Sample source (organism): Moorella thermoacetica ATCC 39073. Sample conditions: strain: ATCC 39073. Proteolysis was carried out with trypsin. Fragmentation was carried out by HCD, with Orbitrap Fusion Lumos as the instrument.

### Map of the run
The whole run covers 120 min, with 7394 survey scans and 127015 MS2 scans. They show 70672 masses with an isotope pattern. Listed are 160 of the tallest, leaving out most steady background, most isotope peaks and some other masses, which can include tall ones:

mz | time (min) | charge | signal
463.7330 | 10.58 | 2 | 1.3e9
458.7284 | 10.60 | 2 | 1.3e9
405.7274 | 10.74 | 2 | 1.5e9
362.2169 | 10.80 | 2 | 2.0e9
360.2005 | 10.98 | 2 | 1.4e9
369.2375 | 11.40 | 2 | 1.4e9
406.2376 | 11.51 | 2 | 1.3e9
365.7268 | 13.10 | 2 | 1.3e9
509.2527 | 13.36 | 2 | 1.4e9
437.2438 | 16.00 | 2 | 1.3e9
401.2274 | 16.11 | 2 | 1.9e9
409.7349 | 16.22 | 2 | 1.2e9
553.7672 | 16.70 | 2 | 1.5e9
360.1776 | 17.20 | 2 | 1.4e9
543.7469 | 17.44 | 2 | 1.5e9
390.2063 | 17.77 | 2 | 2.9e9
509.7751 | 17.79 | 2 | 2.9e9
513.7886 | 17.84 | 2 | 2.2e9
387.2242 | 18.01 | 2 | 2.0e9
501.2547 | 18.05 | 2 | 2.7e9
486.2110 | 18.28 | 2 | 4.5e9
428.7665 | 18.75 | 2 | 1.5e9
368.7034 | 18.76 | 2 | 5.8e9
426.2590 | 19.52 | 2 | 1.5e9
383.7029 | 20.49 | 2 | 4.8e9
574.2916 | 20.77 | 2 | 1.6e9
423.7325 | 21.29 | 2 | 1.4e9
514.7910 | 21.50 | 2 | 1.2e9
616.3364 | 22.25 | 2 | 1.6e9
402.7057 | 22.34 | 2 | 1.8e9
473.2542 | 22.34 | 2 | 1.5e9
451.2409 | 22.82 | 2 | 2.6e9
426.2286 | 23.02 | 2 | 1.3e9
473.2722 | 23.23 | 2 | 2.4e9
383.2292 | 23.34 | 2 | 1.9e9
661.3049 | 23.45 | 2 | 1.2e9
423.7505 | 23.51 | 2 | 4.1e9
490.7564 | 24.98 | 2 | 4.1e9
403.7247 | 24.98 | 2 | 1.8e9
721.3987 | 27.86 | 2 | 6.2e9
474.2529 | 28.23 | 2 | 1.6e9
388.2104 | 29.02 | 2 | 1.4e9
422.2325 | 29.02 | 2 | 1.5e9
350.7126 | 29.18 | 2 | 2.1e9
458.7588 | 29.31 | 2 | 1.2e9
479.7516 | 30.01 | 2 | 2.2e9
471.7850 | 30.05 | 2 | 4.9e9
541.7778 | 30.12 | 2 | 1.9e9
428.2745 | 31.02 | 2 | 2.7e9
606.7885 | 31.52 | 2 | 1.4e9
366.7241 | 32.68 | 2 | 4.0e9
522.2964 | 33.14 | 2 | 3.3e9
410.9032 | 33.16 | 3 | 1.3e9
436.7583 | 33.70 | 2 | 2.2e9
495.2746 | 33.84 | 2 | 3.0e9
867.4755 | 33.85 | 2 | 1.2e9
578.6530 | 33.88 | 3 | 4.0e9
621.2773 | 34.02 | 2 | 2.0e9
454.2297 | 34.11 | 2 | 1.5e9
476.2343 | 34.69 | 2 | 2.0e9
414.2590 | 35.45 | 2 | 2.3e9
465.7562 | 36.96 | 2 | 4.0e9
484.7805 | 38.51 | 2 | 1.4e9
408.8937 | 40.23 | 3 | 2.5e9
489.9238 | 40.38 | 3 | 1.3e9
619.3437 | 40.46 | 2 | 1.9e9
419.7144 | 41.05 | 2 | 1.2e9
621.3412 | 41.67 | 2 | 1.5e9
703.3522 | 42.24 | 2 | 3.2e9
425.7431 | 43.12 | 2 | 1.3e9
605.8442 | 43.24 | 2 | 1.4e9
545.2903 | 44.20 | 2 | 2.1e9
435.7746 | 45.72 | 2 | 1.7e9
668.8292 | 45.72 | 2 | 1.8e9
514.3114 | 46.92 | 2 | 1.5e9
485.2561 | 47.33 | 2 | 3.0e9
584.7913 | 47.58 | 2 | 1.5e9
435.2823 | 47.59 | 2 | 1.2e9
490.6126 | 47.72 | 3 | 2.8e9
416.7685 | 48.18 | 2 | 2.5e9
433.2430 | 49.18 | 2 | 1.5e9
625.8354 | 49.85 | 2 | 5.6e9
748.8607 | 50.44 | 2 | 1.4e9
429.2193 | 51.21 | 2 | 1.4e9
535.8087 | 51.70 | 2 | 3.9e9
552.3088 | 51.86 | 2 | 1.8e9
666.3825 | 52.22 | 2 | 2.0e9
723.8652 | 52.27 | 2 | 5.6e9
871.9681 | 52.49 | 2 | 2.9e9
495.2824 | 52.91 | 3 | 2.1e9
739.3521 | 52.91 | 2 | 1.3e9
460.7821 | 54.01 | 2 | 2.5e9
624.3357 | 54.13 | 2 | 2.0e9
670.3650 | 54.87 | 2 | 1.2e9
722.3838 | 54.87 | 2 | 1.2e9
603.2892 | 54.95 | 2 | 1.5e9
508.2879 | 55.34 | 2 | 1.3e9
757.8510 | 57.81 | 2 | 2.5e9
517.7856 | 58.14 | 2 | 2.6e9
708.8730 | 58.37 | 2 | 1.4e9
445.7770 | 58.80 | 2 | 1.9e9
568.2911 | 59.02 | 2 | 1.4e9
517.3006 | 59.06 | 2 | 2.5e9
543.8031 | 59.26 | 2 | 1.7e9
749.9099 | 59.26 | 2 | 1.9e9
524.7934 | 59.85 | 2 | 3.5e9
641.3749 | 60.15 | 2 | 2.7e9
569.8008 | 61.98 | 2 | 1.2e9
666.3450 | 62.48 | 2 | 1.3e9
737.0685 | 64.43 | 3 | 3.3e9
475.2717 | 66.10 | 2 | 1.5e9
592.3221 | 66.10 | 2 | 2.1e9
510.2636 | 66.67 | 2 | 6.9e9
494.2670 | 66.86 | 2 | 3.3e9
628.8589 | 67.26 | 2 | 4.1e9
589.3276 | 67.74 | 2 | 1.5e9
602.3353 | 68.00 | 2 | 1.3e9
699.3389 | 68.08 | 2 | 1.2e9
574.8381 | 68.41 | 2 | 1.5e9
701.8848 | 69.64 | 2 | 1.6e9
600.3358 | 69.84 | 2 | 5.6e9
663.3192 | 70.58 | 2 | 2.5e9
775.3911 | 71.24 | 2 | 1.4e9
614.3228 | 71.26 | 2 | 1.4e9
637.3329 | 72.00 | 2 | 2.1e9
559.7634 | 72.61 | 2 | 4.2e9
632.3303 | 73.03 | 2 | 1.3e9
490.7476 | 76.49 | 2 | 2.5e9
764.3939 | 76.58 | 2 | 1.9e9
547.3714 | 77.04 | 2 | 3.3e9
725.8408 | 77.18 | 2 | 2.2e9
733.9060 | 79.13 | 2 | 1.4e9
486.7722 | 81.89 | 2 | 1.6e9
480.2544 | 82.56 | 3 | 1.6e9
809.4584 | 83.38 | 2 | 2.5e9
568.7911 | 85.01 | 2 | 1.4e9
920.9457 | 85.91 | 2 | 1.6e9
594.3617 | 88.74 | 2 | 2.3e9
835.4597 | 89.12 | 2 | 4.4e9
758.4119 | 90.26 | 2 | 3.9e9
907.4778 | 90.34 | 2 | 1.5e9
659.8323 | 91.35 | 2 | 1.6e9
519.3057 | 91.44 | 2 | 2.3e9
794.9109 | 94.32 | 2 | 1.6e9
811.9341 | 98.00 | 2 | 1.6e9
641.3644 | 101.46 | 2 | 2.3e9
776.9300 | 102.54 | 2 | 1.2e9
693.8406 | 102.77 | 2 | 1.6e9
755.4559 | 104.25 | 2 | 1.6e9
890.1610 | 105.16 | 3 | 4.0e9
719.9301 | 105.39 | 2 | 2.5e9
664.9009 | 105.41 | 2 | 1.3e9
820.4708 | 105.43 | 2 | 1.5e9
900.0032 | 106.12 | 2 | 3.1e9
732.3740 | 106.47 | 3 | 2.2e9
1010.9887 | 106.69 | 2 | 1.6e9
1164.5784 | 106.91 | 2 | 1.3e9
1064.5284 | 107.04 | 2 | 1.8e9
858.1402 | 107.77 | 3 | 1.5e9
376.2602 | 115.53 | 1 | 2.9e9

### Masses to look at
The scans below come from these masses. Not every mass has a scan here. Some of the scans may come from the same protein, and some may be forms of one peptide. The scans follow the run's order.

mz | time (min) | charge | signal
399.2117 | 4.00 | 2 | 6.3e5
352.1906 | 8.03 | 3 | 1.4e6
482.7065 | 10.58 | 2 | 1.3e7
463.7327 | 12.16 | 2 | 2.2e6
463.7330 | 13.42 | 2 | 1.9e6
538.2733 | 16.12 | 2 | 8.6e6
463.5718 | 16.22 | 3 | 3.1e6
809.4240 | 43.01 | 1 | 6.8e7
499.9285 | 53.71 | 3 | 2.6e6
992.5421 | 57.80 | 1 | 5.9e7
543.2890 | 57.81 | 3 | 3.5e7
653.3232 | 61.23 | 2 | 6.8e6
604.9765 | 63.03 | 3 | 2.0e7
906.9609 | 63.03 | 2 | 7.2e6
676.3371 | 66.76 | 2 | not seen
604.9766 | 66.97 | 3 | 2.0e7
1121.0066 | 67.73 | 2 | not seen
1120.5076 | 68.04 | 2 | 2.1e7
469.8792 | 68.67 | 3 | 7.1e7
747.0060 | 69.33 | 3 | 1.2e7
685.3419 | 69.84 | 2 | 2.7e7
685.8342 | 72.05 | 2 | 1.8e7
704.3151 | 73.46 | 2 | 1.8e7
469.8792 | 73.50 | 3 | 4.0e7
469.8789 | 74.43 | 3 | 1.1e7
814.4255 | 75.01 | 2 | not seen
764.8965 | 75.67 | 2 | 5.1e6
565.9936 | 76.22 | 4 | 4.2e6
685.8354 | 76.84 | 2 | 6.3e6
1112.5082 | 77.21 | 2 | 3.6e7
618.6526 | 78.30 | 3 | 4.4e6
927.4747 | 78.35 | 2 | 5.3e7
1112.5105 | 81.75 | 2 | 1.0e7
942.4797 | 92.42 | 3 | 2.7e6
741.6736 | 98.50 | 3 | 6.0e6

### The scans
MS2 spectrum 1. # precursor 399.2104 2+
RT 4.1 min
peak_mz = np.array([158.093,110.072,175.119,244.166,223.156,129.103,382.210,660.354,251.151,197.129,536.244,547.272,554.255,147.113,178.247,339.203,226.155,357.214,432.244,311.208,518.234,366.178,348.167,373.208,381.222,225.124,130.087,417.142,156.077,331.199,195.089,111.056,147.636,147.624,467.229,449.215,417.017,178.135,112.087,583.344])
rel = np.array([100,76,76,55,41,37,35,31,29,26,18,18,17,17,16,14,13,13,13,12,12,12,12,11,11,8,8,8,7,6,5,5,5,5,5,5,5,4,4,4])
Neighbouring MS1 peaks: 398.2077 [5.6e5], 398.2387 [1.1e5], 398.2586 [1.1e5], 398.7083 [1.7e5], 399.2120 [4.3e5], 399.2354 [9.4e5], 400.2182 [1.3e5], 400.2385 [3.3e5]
Top hit: HIDTSPK
Confidence: high
Source protein: Pyruvate:ferredoxin oxidoreductase (Moth_0064, Q2RMD6)
Fragment matches: 110.072 -> H immonium | 244.166 -> y2 | 223.156 -> a2 | 129.103 -> y1-H2O | 660.354 -> y6 | 251.151 -> b2 | 536.244 -> b5-H2O | 547.272 -> y5 | 554.255 -> b5 | 147.113 -> y1 | 226.155 -> y2-H2O | 432.244 -> y4 | 366.178 -> b3 | 348.167 -> b3-H2O | 130.087 -> y1-NH3 | 331.199 -> y3 | 467.229 -> b4 | 449.215 -> b4-H2O

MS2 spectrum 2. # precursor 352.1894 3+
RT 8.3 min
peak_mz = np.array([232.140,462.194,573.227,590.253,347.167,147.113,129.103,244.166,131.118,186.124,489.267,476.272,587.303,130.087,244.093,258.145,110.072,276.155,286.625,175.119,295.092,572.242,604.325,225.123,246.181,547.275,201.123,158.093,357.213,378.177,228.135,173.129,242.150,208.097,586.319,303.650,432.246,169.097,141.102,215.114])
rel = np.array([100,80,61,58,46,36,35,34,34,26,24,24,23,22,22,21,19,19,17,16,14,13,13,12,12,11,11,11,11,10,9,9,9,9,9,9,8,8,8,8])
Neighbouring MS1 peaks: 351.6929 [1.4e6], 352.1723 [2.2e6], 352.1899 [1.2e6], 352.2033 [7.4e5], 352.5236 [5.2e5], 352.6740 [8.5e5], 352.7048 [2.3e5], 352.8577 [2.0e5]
Relative to scan 1, this peptide measures about 257.14 Da heavier. The peaks in common include scan 1's y1, y2, y4 and y5.
Top hit: KEHIDTSPK
Confidence: high
Source protein: Pyruvate:ferredoxin oxidoreductase (Moth_0064, Q2RMD6)
Fragment matches: 147.113 -> y1 | 129.103 -> y1-H2O | 244.166 -> y2 | 130.087 -> y1-NH3 | 258.145 -> b2 | 110.072 -> H immonium | 547.275 -> y5 | 378.177 -> b3-NH3 | 303.650 -> b5-NH3++ | 432.246 -> y4

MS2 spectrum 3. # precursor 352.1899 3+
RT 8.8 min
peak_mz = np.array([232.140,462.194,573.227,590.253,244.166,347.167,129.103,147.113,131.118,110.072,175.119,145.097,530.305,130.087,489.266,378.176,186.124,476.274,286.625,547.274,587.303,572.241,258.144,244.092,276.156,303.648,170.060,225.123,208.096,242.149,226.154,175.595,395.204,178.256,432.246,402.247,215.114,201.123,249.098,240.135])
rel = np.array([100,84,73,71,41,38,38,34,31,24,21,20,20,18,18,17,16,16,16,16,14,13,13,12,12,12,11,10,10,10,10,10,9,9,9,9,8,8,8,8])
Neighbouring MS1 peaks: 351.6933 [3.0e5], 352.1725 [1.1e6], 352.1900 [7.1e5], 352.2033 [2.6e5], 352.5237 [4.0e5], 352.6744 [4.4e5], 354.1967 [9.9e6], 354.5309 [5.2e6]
Same precursor as scan 2 and at about the same time. The peaks in common include that scan's b2, y1, y2, y4 and y5.
Top hit: KEHIDTSPK
Confidence: high
Source protein: Pyruvate:ferredoxin oxidoreductase (Moth_0064, Q2RMD6)
Fragment matches: 244.166 -> y2 | 129.103 -> y1-H2O | 147.113 -> y1 | 110.072 -> H immonium | 130.087 -> y1-NH3 | 378.176 -> b3-NH3 | 547.274 -> y5 | 258.144 -> b2 | 303.648 -> b5-NH3++ | 226.154 -> y2-H2O | 395.204 -> b3 | 432.246 -> y4 | 240.135 -> b2-H2O

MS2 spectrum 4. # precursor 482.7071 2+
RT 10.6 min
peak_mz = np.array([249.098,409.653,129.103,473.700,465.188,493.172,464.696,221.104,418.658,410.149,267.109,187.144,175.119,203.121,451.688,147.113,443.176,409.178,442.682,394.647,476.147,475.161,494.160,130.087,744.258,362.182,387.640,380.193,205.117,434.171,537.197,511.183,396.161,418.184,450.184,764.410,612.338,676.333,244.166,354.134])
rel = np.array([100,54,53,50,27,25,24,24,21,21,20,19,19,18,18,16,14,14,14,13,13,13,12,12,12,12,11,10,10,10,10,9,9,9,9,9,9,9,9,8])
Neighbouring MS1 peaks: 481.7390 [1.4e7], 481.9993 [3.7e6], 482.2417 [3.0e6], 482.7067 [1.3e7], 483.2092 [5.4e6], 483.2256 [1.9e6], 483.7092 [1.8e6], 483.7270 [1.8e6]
Top hit: EHIDTSPK + a calcium ion in place of two protons (+37.947 Da) (site open)
Confidence: fairly high
Source protein: Pyruvate:ferredoxin oxidoreductase (Moth_0064, Q2RMD6)
Fragment matches: 249.098 -> b2-H2O | 409.653 -> b7++ | 129.103 -> y1-H2O | 473.700 -> prec-H2O++ | 267.109 -> b2 | 147.113 -> y1 | 409.178 -> y7-H2O++ | 130.087 -> y1-NH3 | 362.182 -> b3-H2O | 380.193 -> b3 | 418.184 -> y7++ | 244.166 -> y2

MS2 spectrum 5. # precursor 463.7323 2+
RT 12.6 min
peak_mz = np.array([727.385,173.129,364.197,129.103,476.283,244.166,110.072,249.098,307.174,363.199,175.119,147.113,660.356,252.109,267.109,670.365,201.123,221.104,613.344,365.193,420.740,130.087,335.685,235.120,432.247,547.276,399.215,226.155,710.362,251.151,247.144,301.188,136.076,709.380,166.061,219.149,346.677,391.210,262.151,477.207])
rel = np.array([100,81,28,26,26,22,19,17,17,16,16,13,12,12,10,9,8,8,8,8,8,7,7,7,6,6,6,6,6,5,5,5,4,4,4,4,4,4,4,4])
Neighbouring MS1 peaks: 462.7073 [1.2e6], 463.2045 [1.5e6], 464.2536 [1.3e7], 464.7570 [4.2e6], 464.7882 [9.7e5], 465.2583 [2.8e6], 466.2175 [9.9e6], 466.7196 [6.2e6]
Against scan 4, this peptide measures about 37.95 Da lighter. The peaks in common include that scan's b2, y1 and y2. Moved by the same mass, divided by the ion's charge: scan 4's y7++ to 399.215.
Top hit: EHIDTSPK
Confidence: high
Source protein: Pyruvate:ferredoxin oxidoreductase (Moth_0064, Q2RMD6)
Fragment matches: 129.103 -> y1-H2O | 244.166 -> y2 | 110.072 -> H immonium | 249.098 -> b2-H2O | 147.113 -> y1 | 660.356 -> y6 | 267.109 -> b2 | 130.087 -> y1-NH3 | 432.247 -> y4 | 547.276 -> y5 | 399.215 -> y7++ | 226.155 -> y2-H2O | 477.207 -> b4-H2O
Looks chimeric with: SIGGHLTSR (2+, m/z 464.25): 175.119 -> y1 | 201.123 -> b2 | 262.151 -> y2 | 363.199 -> y3 | 476.283 -> y4 | 613.344 -> y5 | 670.365 -> y6 | 727.385 -> y7

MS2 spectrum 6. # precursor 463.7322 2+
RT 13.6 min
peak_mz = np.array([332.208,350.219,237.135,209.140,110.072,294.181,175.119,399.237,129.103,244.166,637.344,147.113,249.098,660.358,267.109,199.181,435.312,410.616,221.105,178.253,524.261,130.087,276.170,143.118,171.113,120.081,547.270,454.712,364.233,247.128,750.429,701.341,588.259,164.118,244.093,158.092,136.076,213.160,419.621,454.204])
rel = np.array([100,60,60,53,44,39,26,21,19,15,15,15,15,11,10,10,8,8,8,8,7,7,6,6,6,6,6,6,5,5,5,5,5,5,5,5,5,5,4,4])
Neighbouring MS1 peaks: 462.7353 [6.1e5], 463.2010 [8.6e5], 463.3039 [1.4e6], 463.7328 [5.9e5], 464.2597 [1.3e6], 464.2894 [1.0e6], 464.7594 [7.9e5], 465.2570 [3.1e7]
Same precursor as scan 5. Shared peaks include scan 5's b2, y1, y2, y5 and y6.
Top hit: EHIDTSPK
Confidence: high
Source protein: Pyruvate:ferredoxin oxidoreductase (Moth_0064, Q2RMD6)
Fragment matches: 110.072 -> H immonium | 129.103 -> y1-H2O | 244.166 -> y2 | 147.113 -> y1 | 249.098 -> b2-H2O | 660.358 -> y6 | 267.109 -> b2 | 130.087 -> y1-NH3 | 547.270 -> y5

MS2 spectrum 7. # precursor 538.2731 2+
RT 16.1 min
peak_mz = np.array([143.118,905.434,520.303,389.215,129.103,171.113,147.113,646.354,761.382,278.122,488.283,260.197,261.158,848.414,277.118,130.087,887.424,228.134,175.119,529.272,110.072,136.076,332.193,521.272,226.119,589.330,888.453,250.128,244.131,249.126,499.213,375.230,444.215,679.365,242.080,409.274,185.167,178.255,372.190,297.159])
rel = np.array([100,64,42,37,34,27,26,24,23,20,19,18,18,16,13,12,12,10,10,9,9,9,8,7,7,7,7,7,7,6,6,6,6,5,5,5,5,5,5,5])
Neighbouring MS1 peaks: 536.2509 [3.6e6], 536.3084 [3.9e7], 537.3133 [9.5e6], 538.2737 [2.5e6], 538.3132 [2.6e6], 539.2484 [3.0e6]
Top hit: GLGSDGTVGANK
Confidence: high
Source protein: Pyruvate:ferredoxin oxidoreductase (Moth_0064, Q2RMD6)
Fragment matches: 143.118 -> a2 | 905.434 -> y10 | 389.215 -> y4 | 129.103 -> y1-H2O | 171.113 -> b2 | 147.113 -> y1 | 646.354 -> y7 | 761.382 -> y8 | 488.283 -> y5 | 261.158 -> y2 | 848.414 -> y9 | 130.087 -> y1-NH3 | 887.424 -> y10-H2O | 228.134 -> b3 | 529.272 -> prec-H2O++ | 332.193 -> y3 | 589.330 -> y6 | 244.131 -> y2-NH3 | 444.215 -> y10-H2O++ | 372.190 -> y4-NH3 | 297.159 -> b4-H2O

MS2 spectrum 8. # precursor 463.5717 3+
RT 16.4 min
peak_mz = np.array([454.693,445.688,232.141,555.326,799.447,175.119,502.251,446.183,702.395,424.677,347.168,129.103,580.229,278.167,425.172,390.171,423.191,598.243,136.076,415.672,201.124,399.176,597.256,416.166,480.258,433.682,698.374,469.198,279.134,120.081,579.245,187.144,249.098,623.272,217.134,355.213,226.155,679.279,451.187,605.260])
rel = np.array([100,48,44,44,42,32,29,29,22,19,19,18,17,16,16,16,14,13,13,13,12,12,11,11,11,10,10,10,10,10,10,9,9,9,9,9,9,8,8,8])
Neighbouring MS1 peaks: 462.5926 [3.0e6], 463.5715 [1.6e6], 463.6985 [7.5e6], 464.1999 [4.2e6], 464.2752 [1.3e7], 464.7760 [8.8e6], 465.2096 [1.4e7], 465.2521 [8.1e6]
Top hit: EHIDTSPKGTFR isolated at M+1
Confidence: low
Source protein: Pyruvate:ferredoxin oxidoreductase (Moth_0064, Q2RMD6), if the peptide is right
Fragment matches: 175.119 -> y1 | 480.258 -> y4 | 120.081 -> F immonium | 249.098 -> b2-H2O

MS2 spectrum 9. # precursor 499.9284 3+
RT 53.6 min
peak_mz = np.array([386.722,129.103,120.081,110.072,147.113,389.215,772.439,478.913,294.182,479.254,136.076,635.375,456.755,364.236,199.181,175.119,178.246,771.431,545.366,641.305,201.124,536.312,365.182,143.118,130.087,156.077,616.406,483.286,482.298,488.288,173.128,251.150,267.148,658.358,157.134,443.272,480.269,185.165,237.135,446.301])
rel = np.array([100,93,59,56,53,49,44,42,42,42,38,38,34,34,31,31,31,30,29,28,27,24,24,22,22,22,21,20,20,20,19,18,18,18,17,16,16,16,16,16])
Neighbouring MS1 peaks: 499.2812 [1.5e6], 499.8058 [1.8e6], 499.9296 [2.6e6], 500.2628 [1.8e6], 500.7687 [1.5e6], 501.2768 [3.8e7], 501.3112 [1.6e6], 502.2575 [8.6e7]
Relative to scan 7, this peptide measures about 422.23 Da heavier. Recurring here: scan 7's y1, y4 and y5.
Top hit: KFFGLGSDGTVGANK
Confidence: fairly high
Source protein: Pyruvate:ferredoxin oxidoreductase (Moth_0064, Q2RMD6)
Fragment matches: 129.103 -> y1-H2O | 120.081 -> F immonium | 147.113 -> y1 | 389.215 -> y4 | 130.087 -> y1-NH3 | 488.288 -> y5 | 480.269 -> b4

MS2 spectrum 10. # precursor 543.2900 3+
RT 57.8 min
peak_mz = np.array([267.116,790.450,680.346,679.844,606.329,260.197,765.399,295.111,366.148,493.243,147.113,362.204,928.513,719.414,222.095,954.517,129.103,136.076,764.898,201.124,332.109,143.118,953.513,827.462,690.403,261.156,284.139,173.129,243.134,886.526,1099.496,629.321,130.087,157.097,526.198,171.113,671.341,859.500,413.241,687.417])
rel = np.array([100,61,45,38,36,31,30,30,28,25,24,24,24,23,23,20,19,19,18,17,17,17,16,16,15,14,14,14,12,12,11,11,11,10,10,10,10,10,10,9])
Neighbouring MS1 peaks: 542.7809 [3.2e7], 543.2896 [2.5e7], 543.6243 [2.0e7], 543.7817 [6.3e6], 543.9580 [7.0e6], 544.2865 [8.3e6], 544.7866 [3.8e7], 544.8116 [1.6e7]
Top hit: VGITDDVTHTSLEIK
Confidence: high
Source protein: Pyruvate:ferredoxin oxidoreductase (Moth_0064, Q2RMD6)
Fragment matches: 680.346 -> y12++ 13C | 679.844 -> y12++ | 260.197 -> y2 | 765.399 -> y14++ 13C | 147.113 -> y1 | 928.513 -> y8 | 129.103 -> a2 | 764.898 -> y14++ | 332.109 -> internal TDD | 827.462 -> y7 | 690.403 -> y6 | 629.321 -> y11++ | 130.087 -> y1-NH3 | 157.097 -> b2

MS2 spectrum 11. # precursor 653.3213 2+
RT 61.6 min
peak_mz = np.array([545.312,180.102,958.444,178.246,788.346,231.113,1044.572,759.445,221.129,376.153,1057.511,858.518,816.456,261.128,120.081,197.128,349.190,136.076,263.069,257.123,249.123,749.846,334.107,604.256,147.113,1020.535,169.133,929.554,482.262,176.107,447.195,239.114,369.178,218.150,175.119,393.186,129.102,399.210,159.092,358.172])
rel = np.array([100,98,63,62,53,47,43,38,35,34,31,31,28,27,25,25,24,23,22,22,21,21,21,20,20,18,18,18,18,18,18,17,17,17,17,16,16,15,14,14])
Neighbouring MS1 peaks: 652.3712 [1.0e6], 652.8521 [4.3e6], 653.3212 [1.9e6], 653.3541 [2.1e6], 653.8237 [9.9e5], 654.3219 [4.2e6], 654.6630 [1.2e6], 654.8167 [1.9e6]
Top hit: FTVGITDDVTHT
Confidence: fairly high
Source protein: Pyruvate:ferredoxin oxidoreductase (Moth_0064, Q2RMD6)
Fragment matches: 958.444 -> y9 | 788.346 -> y7 | 231.113 -> b2-H2O | 221.129 -> a2 | 1057.511 -> y10 | 120.081 -> F immonium | 257.123 -> y2 | 249.123 -> b2 | 239.114 -> y2-H2O | 358.172 -> y3

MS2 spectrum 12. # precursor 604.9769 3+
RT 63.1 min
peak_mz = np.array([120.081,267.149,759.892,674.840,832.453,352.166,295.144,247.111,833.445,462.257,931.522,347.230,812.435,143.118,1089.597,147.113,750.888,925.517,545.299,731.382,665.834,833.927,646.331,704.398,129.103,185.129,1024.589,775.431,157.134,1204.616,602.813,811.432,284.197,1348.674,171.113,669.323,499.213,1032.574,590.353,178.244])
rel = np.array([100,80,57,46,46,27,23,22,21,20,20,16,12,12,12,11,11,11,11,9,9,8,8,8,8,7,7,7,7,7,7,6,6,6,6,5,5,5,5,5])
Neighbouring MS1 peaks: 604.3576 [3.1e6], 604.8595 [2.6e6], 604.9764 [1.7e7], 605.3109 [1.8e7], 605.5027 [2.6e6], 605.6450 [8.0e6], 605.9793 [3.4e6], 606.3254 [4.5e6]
Top hit: FFGLGSDGTVGANKN[Deamidated]SIK
Confidence: high
Source protein: Pyruvate:ferredoxin oxidoreductase (Moth_0064, Q2RMD6)
Fragment matches: 120.081 -> F immonium | 267.149 -> a2 | 759.892 -> y16++ | 674.840 -> y14++ | 832.453 -> y8 | 352.166 -> b3 | 295.144 -> b2 | 462.257 -> y4 | 931.522 -> y9 | 347.230 -> y3 | 143.118 -> internal GL-CO | 1089.597 -> y11 | 147.113 -> y1 | 750.888 -> y16-H2O++ | 545.299 -> y11++ | 731.382 -> y15++ | 665.834 -> y14-H2O++ | 646.331 -> y13++ | 704.398 -> y6 | 129.103 -> y1-H2O | 775.431 -> y7 | 1204.616 -> y12 | 602.813 -> y12++ | 1348.674 -> y14 | 171.113 -> internal GL | 1032.574 -> y10 | 590.353 -> y5

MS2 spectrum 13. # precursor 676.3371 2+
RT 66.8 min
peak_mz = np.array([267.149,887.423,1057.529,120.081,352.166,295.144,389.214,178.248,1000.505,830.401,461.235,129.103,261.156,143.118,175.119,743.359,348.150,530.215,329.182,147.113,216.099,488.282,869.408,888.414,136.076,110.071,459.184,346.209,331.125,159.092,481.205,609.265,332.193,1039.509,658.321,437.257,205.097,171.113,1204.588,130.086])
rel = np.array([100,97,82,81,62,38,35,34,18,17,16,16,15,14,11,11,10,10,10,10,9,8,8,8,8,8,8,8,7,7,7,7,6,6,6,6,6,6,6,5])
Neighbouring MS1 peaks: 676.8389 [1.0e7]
Top hit: FFGLGSDGT[Dehydrated]VGANK
Confidence: low
Other candidates: FFGLGSD[Dehydrated]GTVGANK (low); FFGLGS[Dehydrated]DGTVGANK (very low)
Too few site-determining ions to place the modification firmly.
Source protein: Pyruvate:ferredoxin oxidoreductase (Moth_0064, Q2RMD6)
Fragment matches (first sequence): 267.149 -> a2 | 887.423 -> y10 | 1057.529 -> y12 | 120.081 -> F immonium | 352.166 -> b3 | 295.144 -> b2 | 389.214 -> y4 | 1000.505 -> y11 | 830.401 -> y9 | 129.103 -> y1-H2O | 261.156 -> y2 | 143.118 -> internal GL-CO | 147.113 -> y1 | 488.282 -> y5 | 869.408 -> y10-H2O | 332.193 -> y3 | 1039.509 -> y12-H2O | 205.097 -> internal FG | 171.113 -> internal GL | 1204.588 -> y13 | 130.086 -> y1-NH3

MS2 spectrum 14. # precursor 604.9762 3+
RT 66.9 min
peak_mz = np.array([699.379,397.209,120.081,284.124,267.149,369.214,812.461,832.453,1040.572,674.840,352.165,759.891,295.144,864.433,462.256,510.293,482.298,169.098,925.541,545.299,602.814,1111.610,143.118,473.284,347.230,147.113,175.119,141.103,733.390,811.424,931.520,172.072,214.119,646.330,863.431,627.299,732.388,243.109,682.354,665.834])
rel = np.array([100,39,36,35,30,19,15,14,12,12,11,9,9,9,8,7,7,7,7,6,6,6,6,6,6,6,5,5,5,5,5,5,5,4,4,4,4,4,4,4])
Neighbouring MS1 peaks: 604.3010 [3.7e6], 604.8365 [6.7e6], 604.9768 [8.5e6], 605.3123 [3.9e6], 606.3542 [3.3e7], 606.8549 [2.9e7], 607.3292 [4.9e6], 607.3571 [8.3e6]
The same precursor as scan 12, but 4 min later. Recurring here: that scan's y4, y8, y9, y11++, y12++, y13++, y14++ and y16++.
Top hit: FFGLGSDGTVGANKN[Deamidated]SIK
Confidence: fairly high
Source protein: Pyruvate:ferredoxin oxidoreductase (Moth_0064, Q2RMD6)
Fragment matches: 120.081 -> F immonium | 267.149 -> a2 | 832.453 -> y8 | 674.840 -> y14++ | 352.165 -> b3 | 759.891 -> y16++ | 295.144 -> b2 | 462.256 -> y4 | 545.299 -> y11++ | 602.814 -> y12++ | 347.230 -> y3 | 147.113 -> y1 | 931.520 -> y9 | 646.330 -> y13++ | 243.109 -> internal GAN | 665.834 -> y14-H2O++

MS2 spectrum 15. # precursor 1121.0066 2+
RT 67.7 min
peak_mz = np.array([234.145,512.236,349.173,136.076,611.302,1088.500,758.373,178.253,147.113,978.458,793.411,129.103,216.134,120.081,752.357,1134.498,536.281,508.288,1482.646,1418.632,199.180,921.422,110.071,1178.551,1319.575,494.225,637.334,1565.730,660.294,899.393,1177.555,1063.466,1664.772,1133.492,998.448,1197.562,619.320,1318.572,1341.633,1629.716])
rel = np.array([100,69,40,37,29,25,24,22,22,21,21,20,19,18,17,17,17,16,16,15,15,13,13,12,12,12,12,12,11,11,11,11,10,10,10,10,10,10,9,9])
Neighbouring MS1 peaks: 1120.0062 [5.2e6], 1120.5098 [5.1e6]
Top hit: IIGDHTDM[Oxidation]YAQGYFVYDSK isolated at M+2
Confidence: high
Source protein: Pyruvate:ferredoxin oxidoreductase (Moth_0064, Q2RMD6)
Fragment matches: 234.145 -> y2 | 512.236 -> y4 | 349.173 -> y3 | 136.076 -> Y immonium | 611.302 -> y5 | 1088.500 -> y9-H2O | 758.373 -> y6 | 147.113 -> y1 | 978.458 -> y8 | 129.103 -> y1-H2O | 216.134 -> y2-H2O | 120.081 -> F immonium | 752.357 -> b7 | 1134.498 -> b10 13C | 536.281 -> b5 | 508.288 -> a5 | 199.180 -> a2 | 110.071 -> H immonium | 1178.551 -> y10 13C | 1319.575 -> b12 13C | 494.225 -> y4-H2O | 637.334 -> b6 | 899.393 -> b8 | 1177.555 -> y10 | 1063.466 -> y18++ | 1133.492 -> b10 | 1197.562 -> b11-CH4SO | 619.320 -> b6-H2O | 1318.572 -> b12

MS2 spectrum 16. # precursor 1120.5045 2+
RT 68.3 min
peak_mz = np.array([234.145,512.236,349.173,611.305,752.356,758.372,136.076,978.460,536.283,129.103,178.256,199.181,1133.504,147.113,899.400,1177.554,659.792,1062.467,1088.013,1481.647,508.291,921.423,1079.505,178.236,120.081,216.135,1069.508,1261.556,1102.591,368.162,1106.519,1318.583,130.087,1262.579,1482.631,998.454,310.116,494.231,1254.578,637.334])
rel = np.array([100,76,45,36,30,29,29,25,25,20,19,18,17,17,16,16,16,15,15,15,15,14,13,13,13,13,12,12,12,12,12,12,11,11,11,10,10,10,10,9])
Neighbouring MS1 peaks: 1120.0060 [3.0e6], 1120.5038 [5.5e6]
Top hit: IIGDHTDM[Oxidation]YAQGYFVYDSK isolated at M+1
Confidence: high
Source protein: Pyruvate:ferredoxin oxidoreductase (Moth_0064, Q2RMD6)
Fragment matches: 234.145 -> y2 | 512.236 -> y4 | 349.173 -> y3 | 611.305 -> y5 | 752.356 -> b7 | 758.372 -> y6 | 136.076 -> Y immonium | 978.460 -> y8 | 536.283 -> b5 | 129.103 -> y1-H2O | 199.181 -> a2 | 1133.504 -> b10 | 147.113 -> y1 | 899.400 -> b8 | 1177.554 -> y10 | 659.792 -> b12++ | 1062.467 -> b9 | 1088.013 -> prec-CH4SO++ | 1481.647 -> b13 | 508.291 -> a5 | 120.081 -> F immonium | 216.135 -> y2-H2O | 1261.556 -> b11 | 368.162 -> internal GYF | 1106.519 -> y9 | 1318.583 -> b12 | 130.087 -> y1-NH3 | 998.454 -> b9-CH4SO | 310.116 -> internal GDH | 494.231 -> y4-H2O | 1254.578 -> b12-CH4SO | 637.334 -> b6

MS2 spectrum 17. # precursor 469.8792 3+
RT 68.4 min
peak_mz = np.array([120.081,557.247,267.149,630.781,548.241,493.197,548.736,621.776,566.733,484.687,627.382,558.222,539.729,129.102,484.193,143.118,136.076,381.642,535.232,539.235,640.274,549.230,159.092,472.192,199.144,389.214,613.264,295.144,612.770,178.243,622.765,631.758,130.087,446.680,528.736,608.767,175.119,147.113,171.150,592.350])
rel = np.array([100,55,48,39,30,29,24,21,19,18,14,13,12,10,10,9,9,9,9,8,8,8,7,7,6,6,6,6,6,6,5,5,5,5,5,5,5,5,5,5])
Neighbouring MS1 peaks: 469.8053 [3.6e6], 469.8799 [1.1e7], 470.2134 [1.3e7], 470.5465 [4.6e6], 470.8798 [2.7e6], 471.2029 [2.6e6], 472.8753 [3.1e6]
Top hit: FFGLGSDGTVGANK, carrying a calcium ion in place of two protons (+37.947 Da) at an undetermined site
Confidence: low
Source protein: Pyruvate:ferredoxin oxidoreductase (Moth_0064, Q2RMD6), if the peptide is right
Fragment matches: 120.081 -> F immonium | 557.247 -> y12++ | 267.149 -> a2 | 630.781 -> y13++ | 548.241 -> y12-H2O++ | 548.736 -> y12-NH3++ | 621.776 -> y13-H2O++ | 129.102 -> y1-H2O | 472.192 -> y10++ | 389.214 -> y4 | 295.144 -> b2 | 130.087 -> y1-NH3 | 528.736 -> y11++ | 147.113 -> y1

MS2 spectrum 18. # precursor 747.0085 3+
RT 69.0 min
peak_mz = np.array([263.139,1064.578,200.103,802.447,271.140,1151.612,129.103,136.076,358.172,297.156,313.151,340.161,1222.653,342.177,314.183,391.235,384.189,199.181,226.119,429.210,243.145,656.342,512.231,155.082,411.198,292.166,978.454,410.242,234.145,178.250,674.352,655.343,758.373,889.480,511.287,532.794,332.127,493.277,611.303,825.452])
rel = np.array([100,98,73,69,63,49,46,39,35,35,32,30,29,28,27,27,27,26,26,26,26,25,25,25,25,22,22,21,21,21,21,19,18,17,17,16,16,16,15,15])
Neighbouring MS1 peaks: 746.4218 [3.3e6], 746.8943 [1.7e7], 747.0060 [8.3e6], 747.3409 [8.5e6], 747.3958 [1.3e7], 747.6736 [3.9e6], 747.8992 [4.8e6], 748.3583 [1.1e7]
Top hit: IIGDHTDM[Oxidation]YAQGYFVYDSK
Confidence: fairly high
Source protein: Pyruvate:ferredoxin oxidoreductase (Moth_0064, Q2RMD6)
Fragment matches: 129.103 -> y1-H2O | 136.076 -> Y immonium | 199.181 -> a2 | 512.231 -> y4 | 978.454 -> y8 | 234.145 -> y2 | 758.373 -> y6 | 611.303 -> y5

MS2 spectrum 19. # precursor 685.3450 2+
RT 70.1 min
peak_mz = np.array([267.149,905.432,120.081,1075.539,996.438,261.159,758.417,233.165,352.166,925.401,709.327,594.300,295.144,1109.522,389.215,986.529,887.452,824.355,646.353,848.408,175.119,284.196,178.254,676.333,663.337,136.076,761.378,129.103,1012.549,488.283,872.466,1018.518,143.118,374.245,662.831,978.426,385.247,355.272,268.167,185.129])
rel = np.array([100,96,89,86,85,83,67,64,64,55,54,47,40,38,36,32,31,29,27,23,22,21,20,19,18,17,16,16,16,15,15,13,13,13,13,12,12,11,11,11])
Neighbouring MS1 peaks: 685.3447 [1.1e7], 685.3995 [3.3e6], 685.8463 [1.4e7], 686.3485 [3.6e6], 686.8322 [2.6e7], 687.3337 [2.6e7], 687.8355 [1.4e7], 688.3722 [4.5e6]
Compared with scan 7, the neutral mass is about 294.14 Da heavier. The peaks in common include scan 7's y2, y4, y5, y7, y8, y9 and y10.
Top hit: FFGLGSDGTVGANK
Confidence: high
Source protein: Pyruvate:ferredoxin oxidoreductase (Moth_0064, Q2RMD6)
Fragment matches: 267.149 -> a2 | 905.432 -> y10 | 120.081 -> F immonium | 1075.539 -> y12 | 261.159 -> y2 | 352.166 -> b3 | 295.144 -> b2 | 1109.522 -> b12 | 389.215 -> y4 | 646.353 -> y7 | 848.408 -> y9 | 676.333 -> prec-H2O++ | 761.378 -> y8 | 129.103 -> y1-H2O | 488.283 -> y5 | 1018.518 -> y11

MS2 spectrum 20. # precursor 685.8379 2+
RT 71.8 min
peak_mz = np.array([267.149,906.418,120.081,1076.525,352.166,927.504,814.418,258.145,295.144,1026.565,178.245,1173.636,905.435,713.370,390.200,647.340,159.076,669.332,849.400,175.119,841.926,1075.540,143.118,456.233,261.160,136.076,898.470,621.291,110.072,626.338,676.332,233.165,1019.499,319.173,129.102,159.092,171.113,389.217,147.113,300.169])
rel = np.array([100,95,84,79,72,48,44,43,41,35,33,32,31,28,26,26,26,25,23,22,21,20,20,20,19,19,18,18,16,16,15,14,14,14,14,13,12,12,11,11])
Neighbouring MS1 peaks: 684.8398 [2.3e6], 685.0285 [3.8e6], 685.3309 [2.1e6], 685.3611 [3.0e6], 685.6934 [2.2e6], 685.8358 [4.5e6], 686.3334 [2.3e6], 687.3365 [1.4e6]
Relative to scan 19, this peptide measures about 0.99 Da heavier. Shared peaks include that scan's b2 and b3. Shifted by that mass: that scan's y4 to 390.200, y7 to 647.340, y9 to 849.400, y10 to 906.418, y11 to 1019.499.
Top hit: FFGLGSDGTVGAN[Deamidated]K
Confidence: low
Source protein: Pyruvate:ferredoxin oxidoreductase (Moth_0064, Q2RMD6), if the peptide is right
Fragment matches: 267.149 -> a2 | 906.418 -> y10 | 120.081 -> F immonium | 1076.525 -> y12 | 352.166 -> b3 | 258.145 -> internal LGS | 295.144 -> b2 | 390.200 -> y4 | 647.340 -> y7 | 159.076 -> internal GT | 849.400 -> y9 | 143.118 -> internal GL-CO | 1019.499 -> y11 | 129.102 -> y1-H2O | 171.113 -> internal GL | 147.113 -> y1

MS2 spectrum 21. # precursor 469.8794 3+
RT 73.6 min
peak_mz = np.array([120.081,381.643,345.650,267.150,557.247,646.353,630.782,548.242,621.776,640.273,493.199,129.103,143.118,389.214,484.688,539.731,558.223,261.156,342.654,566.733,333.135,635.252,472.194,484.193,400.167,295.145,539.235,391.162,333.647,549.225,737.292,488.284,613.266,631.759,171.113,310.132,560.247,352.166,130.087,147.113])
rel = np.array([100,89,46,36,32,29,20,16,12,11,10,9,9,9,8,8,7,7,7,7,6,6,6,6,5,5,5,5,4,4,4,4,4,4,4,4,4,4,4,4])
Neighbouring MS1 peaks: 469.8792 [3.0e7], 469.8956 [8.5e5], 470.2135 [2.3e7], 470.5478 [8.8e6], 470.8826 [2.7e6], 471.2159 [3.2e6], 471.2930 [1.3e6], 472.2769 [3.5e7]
Relative to scan 19, this peptide measures about 37.94 Da heavier. Recurring here: scan 19's b2, b3, y2, y4, y5 and y7.
Top hit: FFGLGSDGTVGANK, carrying a calcium ion in place of two protons (+37.947 Da) at an undetermined site
Confidence: fairly high
Source protein: Pyruvate:ferredoxin oxidoreductase (Moth_0064, Q2RMD6)
Fragment matches: 120.081 -> F immonium | 267.150 -> a2 | 557.247 -> y12++ | 646.353 -> y7 | 630.782 -> y13++ | 548.242 -> y12-H2O++ | 621.776 -> y13-H2O++ | 129.103 -> y1-H2O | 143.118 -> internal GL-CO | 389.214 -> y4 | 261.156 -> y2 | 472.194 -> y10++ | 400.167 -> y8++ | 295.145 -> b2 | 391.162 -> y8-H2O++ | 488.284 -> y5 | 171.113 -> internal GL | 352.166 -> b3 | 130.087 -> y1-NH3 | 147.113 -> y1

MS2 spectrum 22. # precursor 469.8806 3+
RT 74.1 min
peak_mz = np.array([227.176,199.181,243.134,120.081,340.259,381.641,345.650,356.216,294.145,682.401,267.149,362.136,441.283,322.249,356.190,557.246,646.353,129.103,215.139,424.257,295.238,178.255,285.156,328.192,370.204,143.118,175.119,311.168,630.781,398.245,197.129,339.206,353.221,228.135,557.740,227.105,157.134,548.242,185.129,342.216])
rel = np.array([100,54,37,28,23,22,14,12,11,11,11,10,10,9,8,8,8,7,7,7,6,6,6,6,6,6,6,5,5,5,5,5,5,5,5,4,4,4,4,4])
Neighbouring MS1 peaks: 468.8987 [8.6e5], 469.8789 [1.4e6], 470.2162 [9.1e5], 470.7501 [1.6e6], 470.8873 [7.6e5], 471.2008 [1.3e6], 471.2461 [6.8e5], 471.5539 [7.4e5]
Top hit: FFGLGSDGTVGANK and a potassium ion in place of a proton (+37.956 Da), position not fixed by the fragments
Confidence: low
Source protein: Pyruvate:ferredoxin oxidoreductase (Moth_0064, Q2RMD6), if the peptide is right
Fragment matches: 120.081 -> F immonium | 267.149 -> a2 | 557.246 -> y12++ | 646.353 -> y7 | 129.103 -> y1-H2O | 630.781 -> y13++ | 548.242 -> y12-H2O++

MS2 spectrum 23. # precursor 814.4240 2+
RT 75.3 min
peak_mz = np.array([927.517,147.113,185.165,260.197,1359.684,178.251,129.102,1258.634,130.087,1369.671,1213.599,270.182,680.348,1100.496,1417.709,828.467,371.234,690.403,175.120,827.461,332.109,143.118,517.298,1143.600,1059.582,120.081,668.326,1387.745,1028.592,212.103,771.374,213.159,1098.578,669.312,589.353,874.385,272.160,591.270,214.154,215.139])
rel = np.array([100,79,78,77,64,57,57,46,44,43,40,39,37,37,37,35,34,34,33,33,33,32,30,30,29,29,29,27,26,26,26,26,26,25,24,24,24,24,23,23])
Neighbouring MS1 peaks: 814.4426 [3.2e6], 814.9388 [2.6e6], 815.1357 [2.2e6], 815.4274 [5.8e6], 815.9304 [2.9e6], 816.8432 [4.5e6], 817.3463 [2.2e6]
Same neutral mass as scan 10, in a different charge state, but 18 min later. The peaks in common include scan 10's y1, y2, y6 and y7.
Top hit: VGITDDVTHTSLEIK
Confidence: fairly high
Source protein: Pyruvate:ferredoxin oxidoreductase (Moth_0064, Q2RMD6)
Fragment matches: 147.113 -> y1 | 260.197 -> y2 | 129.102 -> a2 | 130.087 -> y1-NH3 | 270.182 -> b3 | 828.467 -> y7 13C | 371.234 -> b4 | 690.403 -> y6 | 827.461 -> y7 | 332.109 -> internal TDD | 589.353 -> y5 | 272.160 -> internal GIT

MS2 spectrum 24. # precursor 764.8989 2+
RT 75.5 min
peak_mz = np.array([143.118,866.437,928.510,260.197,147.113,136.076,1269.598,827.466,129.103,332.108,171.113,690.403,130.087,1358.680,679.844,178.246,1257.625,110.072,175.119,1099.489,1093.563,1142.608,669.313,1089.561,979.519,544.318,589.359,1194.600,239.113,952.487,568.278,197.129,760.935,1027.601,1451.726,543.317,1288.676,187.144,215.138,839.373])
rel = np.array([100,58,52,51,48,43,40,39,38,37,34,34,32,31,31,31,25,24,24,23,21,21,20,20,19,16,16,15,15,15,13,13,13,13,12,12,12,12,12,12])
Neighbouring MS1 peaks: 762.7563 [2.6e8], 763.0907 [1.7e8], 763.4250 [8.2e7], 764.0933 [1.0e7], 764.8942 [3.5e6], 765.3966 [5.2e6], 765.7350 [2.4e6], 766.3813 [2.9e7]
Against scan 23, this peptide measures about 99.05 Da lighter. Shared peaks include scan 23's y1, y2, y5, y6 and y7.
Top hit: GITDDVTHTSLEIK
Confidence: high
Source protein: Pyruvate:ferredoxin oxidoreductase (Moth_0064, Q2RMD6)
Fragment matches: 143.118 -> a2 | 928.510 -> y8 | 260.197 -> y2 | 147.113 -> y1 | 1269.598 -> b12 | 827.466 -> y7 | 129.103 -> y1-H2O | 332.108 -> internal TDD | 171.113 -> b2 | 690.403 -> y6 | 130.087 -> y1-NH3 | 1358.680 -> y12 | 679.844 -> y12++ | 1257.625 -> y11 | 110.072 -> H immonium | 1142.608 -> y10 | 589.359 -> y5 | 239.113 -> internal TH | 197.129 -> internal IT-H2O | 187.144 -> internal IT-CO | 215.138 -> internal IT

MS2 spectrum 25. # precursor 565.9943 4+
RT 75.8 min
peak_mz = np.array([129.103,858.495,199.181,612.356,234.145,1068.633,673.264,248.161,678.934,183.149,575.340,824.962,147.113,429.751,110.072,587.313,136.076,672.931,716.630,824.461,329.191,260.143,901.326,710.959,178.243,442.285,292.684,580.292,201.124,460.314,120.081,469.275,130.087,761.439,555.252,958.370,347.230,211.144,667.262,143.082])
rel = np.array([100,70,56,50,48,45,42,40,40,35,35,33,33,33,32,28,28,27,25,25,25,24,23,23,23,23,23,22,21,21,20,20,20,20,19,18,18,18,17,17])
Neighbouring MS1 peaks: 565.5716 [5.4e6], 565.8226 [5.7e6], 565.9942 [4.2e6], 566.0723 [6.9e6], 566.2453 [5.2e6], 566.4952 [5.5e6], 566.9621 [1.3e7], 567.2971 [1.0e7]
Top hit: IIGDHTDMYAQGYFVYDSK, carrying a calcium ion in place of two protons (+37.947 Da) at an undetermined site
Confidence: low
Source protein: Pyruvate:ferredoxin oxidoreductase (Moth_0064, Q2RMD6), if the peptide is right
Fragment matches: 129.103 -> y1-H2O | 199.181 -> a2 | 234.145 -> y2 | 678.934 -> y17+++ | 147.113 -> y1 | 110.072 -> H immonium | 136.076 -> Y immonium | 716.630 -> y18+++ | 120.081 -> F immonium | 130.087 -> y1-NH3

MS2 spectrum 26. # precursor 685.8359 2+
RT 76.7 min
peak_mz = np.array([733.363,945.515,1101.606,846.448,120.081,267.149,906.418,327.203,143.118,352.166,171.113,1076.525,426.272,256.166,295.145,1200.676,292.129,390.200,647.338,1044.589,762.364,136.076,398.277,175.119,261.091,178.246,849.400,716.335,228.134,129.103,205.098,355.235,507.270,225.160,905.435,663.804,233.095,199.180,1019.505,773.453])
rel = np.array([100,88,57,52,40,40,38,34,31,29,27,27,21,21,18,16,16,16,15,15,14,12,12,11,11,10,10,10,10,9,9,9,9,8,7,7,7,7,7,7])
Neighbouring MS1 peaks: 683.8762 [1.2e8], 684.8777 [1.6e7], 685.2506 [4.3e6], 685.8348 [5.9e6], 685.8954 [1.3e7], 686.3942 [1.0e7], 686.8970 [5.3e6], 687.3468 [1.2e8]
Relative to scan 19, the neutral mass is about 0.98 Da heavier. Recurring here: that scan's b2 and b3. Shifted by that mass: scan 19's y4 to 390.200, y7 to 647.338, y8 to 762.364, y9 to 849.400, y10 to 906.418.
Top hit: FFGLGSDGTVGAN[Deamidated]K
Confidence: fairly high
Source protein: Pyruvate:ferredoxin oxidoreductase (Moth_0064, Q2RMD6)
Fragment matches: 120.081 -> F immonium | 267.149 -> a2 | 906.418 -> y10 | 352.166 -> b3 | 1076.525 -> y12 | 295.145 -> b2 | 390.200 -> y4 | 647.338 -> y7 | 762.364 -> y8 | 849.400 -> y9 | 228.134 -> internal GLG | 129.103 -> y1-H2O | 1019.505 -> y11

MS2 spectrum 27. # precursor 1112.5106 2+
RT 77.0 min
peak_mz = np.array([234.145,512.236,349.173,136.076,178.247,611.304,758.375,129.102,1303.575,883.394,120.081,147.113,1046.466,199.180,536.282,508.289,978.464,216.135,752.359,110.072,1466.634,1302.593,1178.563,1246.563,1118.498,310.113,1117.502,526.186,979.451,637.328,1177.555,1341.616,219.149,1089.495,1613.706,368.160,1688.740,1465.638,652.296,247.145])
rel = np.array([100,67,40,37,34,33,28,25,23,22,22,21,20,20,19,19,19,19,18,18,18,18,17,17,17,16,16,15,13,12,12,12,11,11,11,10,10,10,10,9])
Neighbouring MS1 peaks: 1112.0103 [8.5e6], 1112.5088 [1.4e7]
Top hit: IIGDHTDMYAQGYFVYDSK isolated at M+1
Confidence: fairly high
Source protein: Pyruvate:ferredoxin oxidoreductase (Moth_0064, Q2RMD6)
Fragment matches: 234.145 -> y2 | 512.236 -> y4 | 349.173 -> y3 | 136.076 -> Y immonium | 611.304 -> y5 | 758.375 -> y6 | 129.102 -> y1-H2O | 883.394 -> b8 | 120.081 -> F immonium | 147.113 -> y1 | 1046.466 -> b9 | 199.180 -> a2 | 536.282 -> b5 | 508.289 -> a5 | 978.464 -> y8 | 216.135 -> y2-H2O | 752.359 -> b7 | 110.072 -> H immonium | 1466.634 -> b13 13C | 1302.593 -> b12 | 1178.563 -> y10 13C | 1118.498 -> b10 13C | 310.113 -> internal GDH | 1117.502 -> b10 | 637.328 -> b6 | 1177.555 -> y10 | 219.149 -> internal FV-CO | 1089.495 -> y9-NH3 | 368.160 -> internal GYF | 1465.638 -> b13 | 247.145 -> internal FV

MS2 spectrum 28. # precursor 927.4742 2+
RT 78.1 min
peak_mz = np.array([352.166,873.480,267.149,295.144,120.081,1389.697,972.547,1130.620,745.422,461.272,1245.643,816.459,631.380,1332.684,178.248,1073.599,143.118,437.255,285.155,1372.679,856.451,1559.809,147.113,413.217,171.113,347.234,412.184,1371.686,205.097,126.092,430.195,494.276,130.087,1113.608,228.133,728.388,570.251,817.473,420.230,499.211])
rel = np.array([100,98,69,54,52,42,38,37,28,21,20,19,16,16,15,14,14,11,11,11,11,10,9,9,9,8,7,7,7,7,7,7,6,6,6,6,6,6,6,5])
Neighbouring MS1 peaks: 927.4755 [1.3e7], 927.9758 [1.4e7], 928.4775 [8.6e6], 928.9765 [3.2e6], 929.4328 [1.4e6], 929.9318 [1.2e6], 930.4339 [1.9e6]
Against scan 12, the neutral mass is about 41.02 Da heavier. Recurring here: that scan's b2, b3 and y1. Shifted by that mass: that scan's y5 to 631.380, y6 to 745.422, y7 to 816.459, y8 to 873.480, y9 to 972.547.
Top hit: FFGLGSDGTVGANK[Acetyl]NSIK
Confidence: fairly high
Source protein: Pyruvate:ferredoxin oxidoreductase (Moth_0064, Q2RMD6)
Fragment matches: 352.166 -> b3 | 873.480 -> y8 | 267.149 -> a2 | 295.144 -> b2 | 120.081 -> F immonium | 1389.697 -> y14 | 972.547 -> y9 | 1130.620 -> y11 | 745.422 -> y6 | 461.272 -> y4 | 1245.643 -> y12 | 816.459 -> y7 | 631.380 -> y5 | 1332.684 -> y13 | 1073.599 -> y10 | 143.118 -> K(ac) immonium | 285.155 -> internal NK[Acetyl] | 1372.679 -> y14-NH3 | 856.451 -> y8-NH3 | 1559.809 -> y16 | 147.113 -> y1 | 413.217 -> internal GANK[Acetyl] | 171.113 -> internal GL | 1371.686 -> y14-H2O | 205.097 -> internal FG | 126.092 -> K(ac)-NH3 immonium | 130.087 -> y1-NH3 | 228.133 -> internal GLG | 728.388 -> y6-NH3

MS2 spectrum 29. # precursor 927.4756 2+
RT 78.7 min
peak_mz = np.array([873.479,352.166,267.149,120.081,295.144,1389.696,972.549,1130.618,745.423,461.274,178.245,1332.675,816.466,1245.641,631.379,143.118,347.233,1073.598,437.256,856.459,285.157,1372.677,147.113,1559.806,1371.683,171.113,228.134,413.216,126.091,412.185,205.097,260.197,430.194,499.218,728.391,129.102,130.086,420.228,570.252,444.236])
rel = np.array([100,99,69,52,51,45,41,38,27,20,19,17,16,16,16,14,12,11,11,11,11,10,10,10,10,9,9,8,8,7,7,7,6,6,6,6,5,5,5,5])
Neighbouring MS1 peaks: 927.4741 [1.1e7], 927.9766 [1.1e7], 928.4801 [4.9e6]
The same precursor as scan 28. The peaks in common include scan 28's y8, y9, y10, y11, y12, y13, y14 and y16.
Top hit: FFGLGSDGTVGANK[Acetyl]NSIK
Confidence: fairly high
Source protein: Pyruvate:ferredoxin oxidoreductase (Moth_0064, Q2RMD6)
Fragment matches: 873.479 -> y8 | 352.166 -> b3 | 267.149 -> a2 | 120.081 -> F immonium | 295.144 -> b2 | 1389.696 -> y14 | 972.549 -> y9 | 1130.618 -> y11 | 745.423 -> y6 | 461.274 -> y4 | 1332.675 -> y13 | 816.466 -> y7 | 1245.641 -> y12 | 631.379 -> y5 | 143.118 -> K(ac) immonium | 347.233 -> y3 | 1073.598 -> y10 | 856.459 -> y8-NH3 | 285.157 -> internal NK[Acetyl] | 1372.677 -> y14-NH3 | 147.113 -> y1 | 1559.806 -> y16 | 1371.683 -> y14-H2O | 171.113 -> internal GL | 228.134 -> internal GLG | 413.216 -> internal GANK[Acetyl] | 126.091 -> K(ac)-NH3 immonium | 205.097 -> internal FG | 260.197 -> y2 | 728.391 -> y6-NH3 | 129.102 -> y1-H2O | 130.086 -> y1-NH3

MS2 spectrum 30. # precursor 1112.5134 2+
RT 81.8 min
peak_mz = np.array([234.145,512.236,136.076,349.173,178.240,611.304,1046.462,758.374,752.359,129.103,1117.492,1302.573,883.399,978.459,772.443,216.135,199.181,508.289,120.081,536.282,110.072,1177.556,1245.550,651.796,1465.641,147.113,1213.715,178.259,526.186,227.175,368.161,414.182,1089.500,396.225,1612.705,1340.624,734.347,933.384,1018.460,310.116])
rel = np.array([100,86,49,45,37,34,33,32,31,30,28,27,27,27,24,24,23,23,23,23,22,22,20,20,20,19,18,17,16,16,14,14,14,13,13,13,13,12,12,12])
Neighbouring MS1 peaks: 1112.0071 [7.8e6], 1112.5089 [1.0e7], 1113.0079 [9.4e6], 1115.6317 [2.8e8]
Top hit: IIGDHTDMYAQGYFVYDSK isolated at M+1
Confidence: high
Source protein: Pyruvate:ferredoxin oxidoreductase (Moth_0064, Q2RMD6)
Fragment matches: 234.145 -> y2 | 512.236 -> y4 | 136.076 -> Y immonium | 349.173 -> y3 | 611.304 -> y5 | 1046.462 -> b9 | 758.374 -> y6 | 752.359 -> b7 | 129.103 -> y1-H2O | 1117.492 -> b10 | 1302.573 -> b12 | 883.399 -> b8 | 978.459 -> y8 | 216.135 -> y2-H2O | 199.181 -> a2 | 508.289 -> a5 | 120.081 -> F immonium | 536.282 -> b5 | 110.072 -> H immonium | 1177.556 -> y10 | 1245.550 -> b11 | 651.796 -> b12++ | 1465.641 -> b13 | 147.113 -> y1 | 227.175 -> b2 | 368.161 -> internal GYF | 1089.500 -> y9-NH3 | 1612.705 -> b14 | 1340.624 -> y11 | 734.347 -> b7-H2O | 310.116 -> internal GDH

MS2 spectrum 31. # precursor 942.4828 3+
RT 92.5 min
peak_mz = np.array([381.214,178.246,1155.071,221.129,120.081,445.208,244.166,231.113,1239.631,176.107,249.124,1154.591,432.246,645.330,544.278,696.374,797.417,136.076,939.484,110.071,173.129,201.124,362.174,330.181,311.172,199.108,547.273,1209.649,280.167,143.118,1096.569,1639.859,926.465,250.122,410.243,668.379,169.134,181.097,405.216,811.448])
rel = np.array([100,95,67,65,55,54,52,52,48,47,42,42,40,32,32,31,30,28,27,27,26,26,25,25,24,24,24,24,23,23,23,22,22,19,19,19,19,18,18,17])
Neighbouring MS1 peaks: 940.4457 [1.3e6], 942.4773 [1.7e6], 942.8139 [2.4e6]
Relative to scan 3, the neutral mass is about 1770.88 Da heavier. Recurring here: scan 3's y2, y4 and y5.
Top hit: FTVGITDDVTHTSLEIK[Acetyl]EHIDTSPK
Confidence: fairly high
Source protein: Pyruvate:ferredoxin oxidoreductase (Moth_0064, Q2RMD6)
Fragment matches: 221.129 -> a2 | 120.081 -> F immonium | 244.166 -> y2 | 231.113 -> b2-H2O | 1239.631 -> y22++ | 249.124 -> b2 | 432.246 -> y4 | 797.417 -> y7 | 939.484 -> y16++ | 110.071 -> H immonium | 173.129 -> internal TV-CO | 201.124 -> internal TV | 330.181 -> b3-H2O | 547.273 -> y5 | 1209.649 -> y10 | 143.118 -> K(ac) immonium | 1096.569 -> y9 | 1639.859 -> y14 | 926.465 -> y8 | 405.216 -> b4

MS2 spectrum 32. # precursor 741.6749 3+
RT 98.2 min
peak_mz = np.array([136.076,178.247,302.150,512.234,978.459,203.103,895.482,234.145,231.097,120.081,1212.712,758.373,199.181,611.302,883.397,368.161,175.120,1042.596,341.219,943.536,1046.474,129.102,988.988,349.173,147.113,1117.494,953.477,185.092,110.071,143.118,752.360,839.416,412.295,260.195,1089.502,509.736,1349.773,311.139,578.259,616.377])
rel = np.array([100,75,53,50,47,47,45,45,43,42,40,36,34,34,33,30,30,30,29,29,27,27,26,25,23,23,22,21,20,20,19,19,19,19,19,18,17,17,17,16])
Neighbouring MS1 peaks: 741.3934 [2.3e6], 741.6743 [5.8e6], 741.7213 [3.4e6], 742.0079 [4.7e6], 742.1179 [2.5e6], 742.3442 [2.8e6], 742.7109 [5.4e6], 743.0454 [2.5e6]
Relative to scan 18, this peptide measures about 16.00 Da lighter. Shared peaks include scan 18's y2, y4, y5, y6 and y8.
Top hit: IIGDHTDMYAQGYFVYDSK
Confidence: high
Source protein: Pyruvate:ferredoxin oxidoreductase (Moth_0064, Q2RMD6)
Fragment matches: 136.076 -> Y immonium | 512.234 -> y4 | 978.459 -> y8 | 234.145 -> y2 | 120.081 -> F immonium | 758.373 -> y6 | 199.181 -> a2 | 611.302 -> y5 | 883.397 -> b8 | 368.161 -> internal GYF | 1046.474 -> b9 | 129.102 -> y1-H2O | 349.173 -> y3 | 147.113 -> y1 | 1117.494 -> b10 | 110.071 -> H immonium | 752.360 -> b7 | 1089.502 -> y9-NH3 | 311.139 -> internal YF
Looks chimeric with: TETTPDDIHGIVQAQGVLTAR (3+, m/z 741.38): 175.120 -> y1 | 231.097 -> b2 | 616.377 -> y6 | 943.536 -> y9 | 1042.596 -> y10 | 1212.712 -> y12 | 1349.773 -> y13

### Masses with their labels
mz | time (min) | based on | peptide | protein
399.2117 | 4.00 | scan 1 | HIDTSPK | Moth_0064
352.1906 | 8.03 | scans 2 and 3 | KEHIDTSPK | Moth_0064
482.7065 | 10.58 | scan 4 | EHIDTSPK plus a calcium ion in place of two protons (+37.947 Da), site not determined | Moth_0064
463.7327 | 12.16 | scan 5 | EHIDTSPK | Moth_0064
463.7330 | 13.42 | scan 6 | EHIDTSPK | Moth_0064
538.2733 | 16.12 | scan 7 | GLGSDGTVGANK | Moth_0064
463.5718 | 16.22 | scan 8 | EHIDTSPKGTFR isolated at M+1 (uncertain) | Moth_0064, if the peptide is right
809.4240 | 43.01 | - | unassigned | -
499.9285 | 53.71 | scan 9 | KFFGLGSDGTVGANK | Moth_0064
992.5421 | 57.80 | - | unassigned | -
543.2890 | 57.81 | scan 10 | VGITDDVTHTSLEIK | Moth_0064
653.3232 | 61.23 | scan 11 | FTVGITDDVTHT | Moth_0064
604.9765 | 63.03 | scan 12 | FFGLGSDGTVGANKN[Deamidated]SIK | Moth_0064
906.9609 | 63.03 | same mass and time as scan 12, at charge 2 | FFGLGSDGTVGANKN[Deamidated]SIK | Moth_0064
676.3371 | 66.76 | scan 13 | FFGLGSDGT[Dehydrated]VGANK (site uncertain) | Moth_0064
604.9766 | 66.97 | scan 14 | FFGLGSDGTVGANKN[Deamidated]SIK | Moth_0064
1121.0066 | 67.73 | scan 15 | IIGDHTDM[Oxidation]YAQGYFVYDSK isolated at M+2 | Moth_0064
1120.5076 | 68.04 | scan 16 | IIGDHTDM[Oxidation]YAQGYFVYDSK isolated at M+1 | Moth_0064
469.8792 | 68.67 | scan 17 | FFGLGSDGTVGANK with a calcium ion in place of two protons (+37.947 Da) (unlocalised) (only a guess) | Moth_0064, if the peptide is right
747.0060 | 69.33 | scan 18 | IIGDHTDM[Oxidation]YAQGYFVYDSK | Moth_0064
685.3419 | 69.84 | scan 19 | FFGLGSDGTVGANK | Moth_0064
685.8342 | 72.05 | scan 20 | FFGLGSDGTVGAN[Deamidated]K (uncertain) | Moth_0064, if the peptide is right
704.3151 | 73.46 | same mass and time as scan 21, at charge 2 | FFGLGSDGTVGANK plus a calcium ion in place of two protons (+37.947 Da), site not determined | Moth_0064
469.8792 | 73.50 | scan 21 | FFGLGSDGTVGANK + a calcium ion in place of two protons (+37.947 Da) (site open) | Moth_0064
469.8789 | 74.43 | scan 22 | FFGLGSDGTVGANK plus a potassium ion in place of a proton (+37.956 Da), site not determined (only a guess) | Moth_0064, if the peptide is right
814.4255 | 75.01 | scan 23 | VGITDDVTHTSLEIK | Moth_0064
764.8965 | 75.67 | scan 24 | GITDDVTHTSLEIK | Moth_0064
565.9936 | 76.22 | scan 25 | IIGDHTDMYAQGYFVYDSK with a calcium ion in place of two protons (+37.947 Da); the site is not settled (only a guess) | Moth_0064, if the peptide is right
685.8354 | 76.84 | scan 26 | FFGLGSDGTVGAN[Deamidated]K | Moth_0064
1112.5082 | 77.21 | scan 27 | IIGDHTDMYAQGYFVYDSK isolated at M+1 | Moth_0064
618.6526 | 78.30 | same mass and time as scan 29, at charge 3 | FFGLGSDGTVGANK[Acetyl]NSIK | Moth_0064
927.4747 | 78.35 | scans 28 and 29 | FFGLGSDGTVGANK[Acetyl]NSIK | Moth_0064
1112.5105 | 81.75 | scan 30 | IIGDHTDMYAQGYFVYDSK isolated at M+1 | Moth_0064
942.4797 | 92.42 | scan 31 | FTVGITDDVTHTSLEIK[Acetyl]EHIDTSPK | Moth_0064
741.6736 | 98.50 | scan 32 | IIGDHTDMYAQGYFVYDSK | Moth_0064

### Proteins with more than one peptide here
- Scans 1, 2, 3, 4, 5, 6, 7, 9, 10, 11, 12, 13, 14, 15, 16, 18, 19, 21, 23, 24, 26, 27, 28, 29, 30, 31 and 32: 12 peptides of Pyruvate:ferredoxin oxidoreductase (Moth_0064, Q2RMD6). These scans cover residues 388-412 and 418-455 of its 1171 residues. Scans 8, 17, 20, 22 and 25 may belong here too.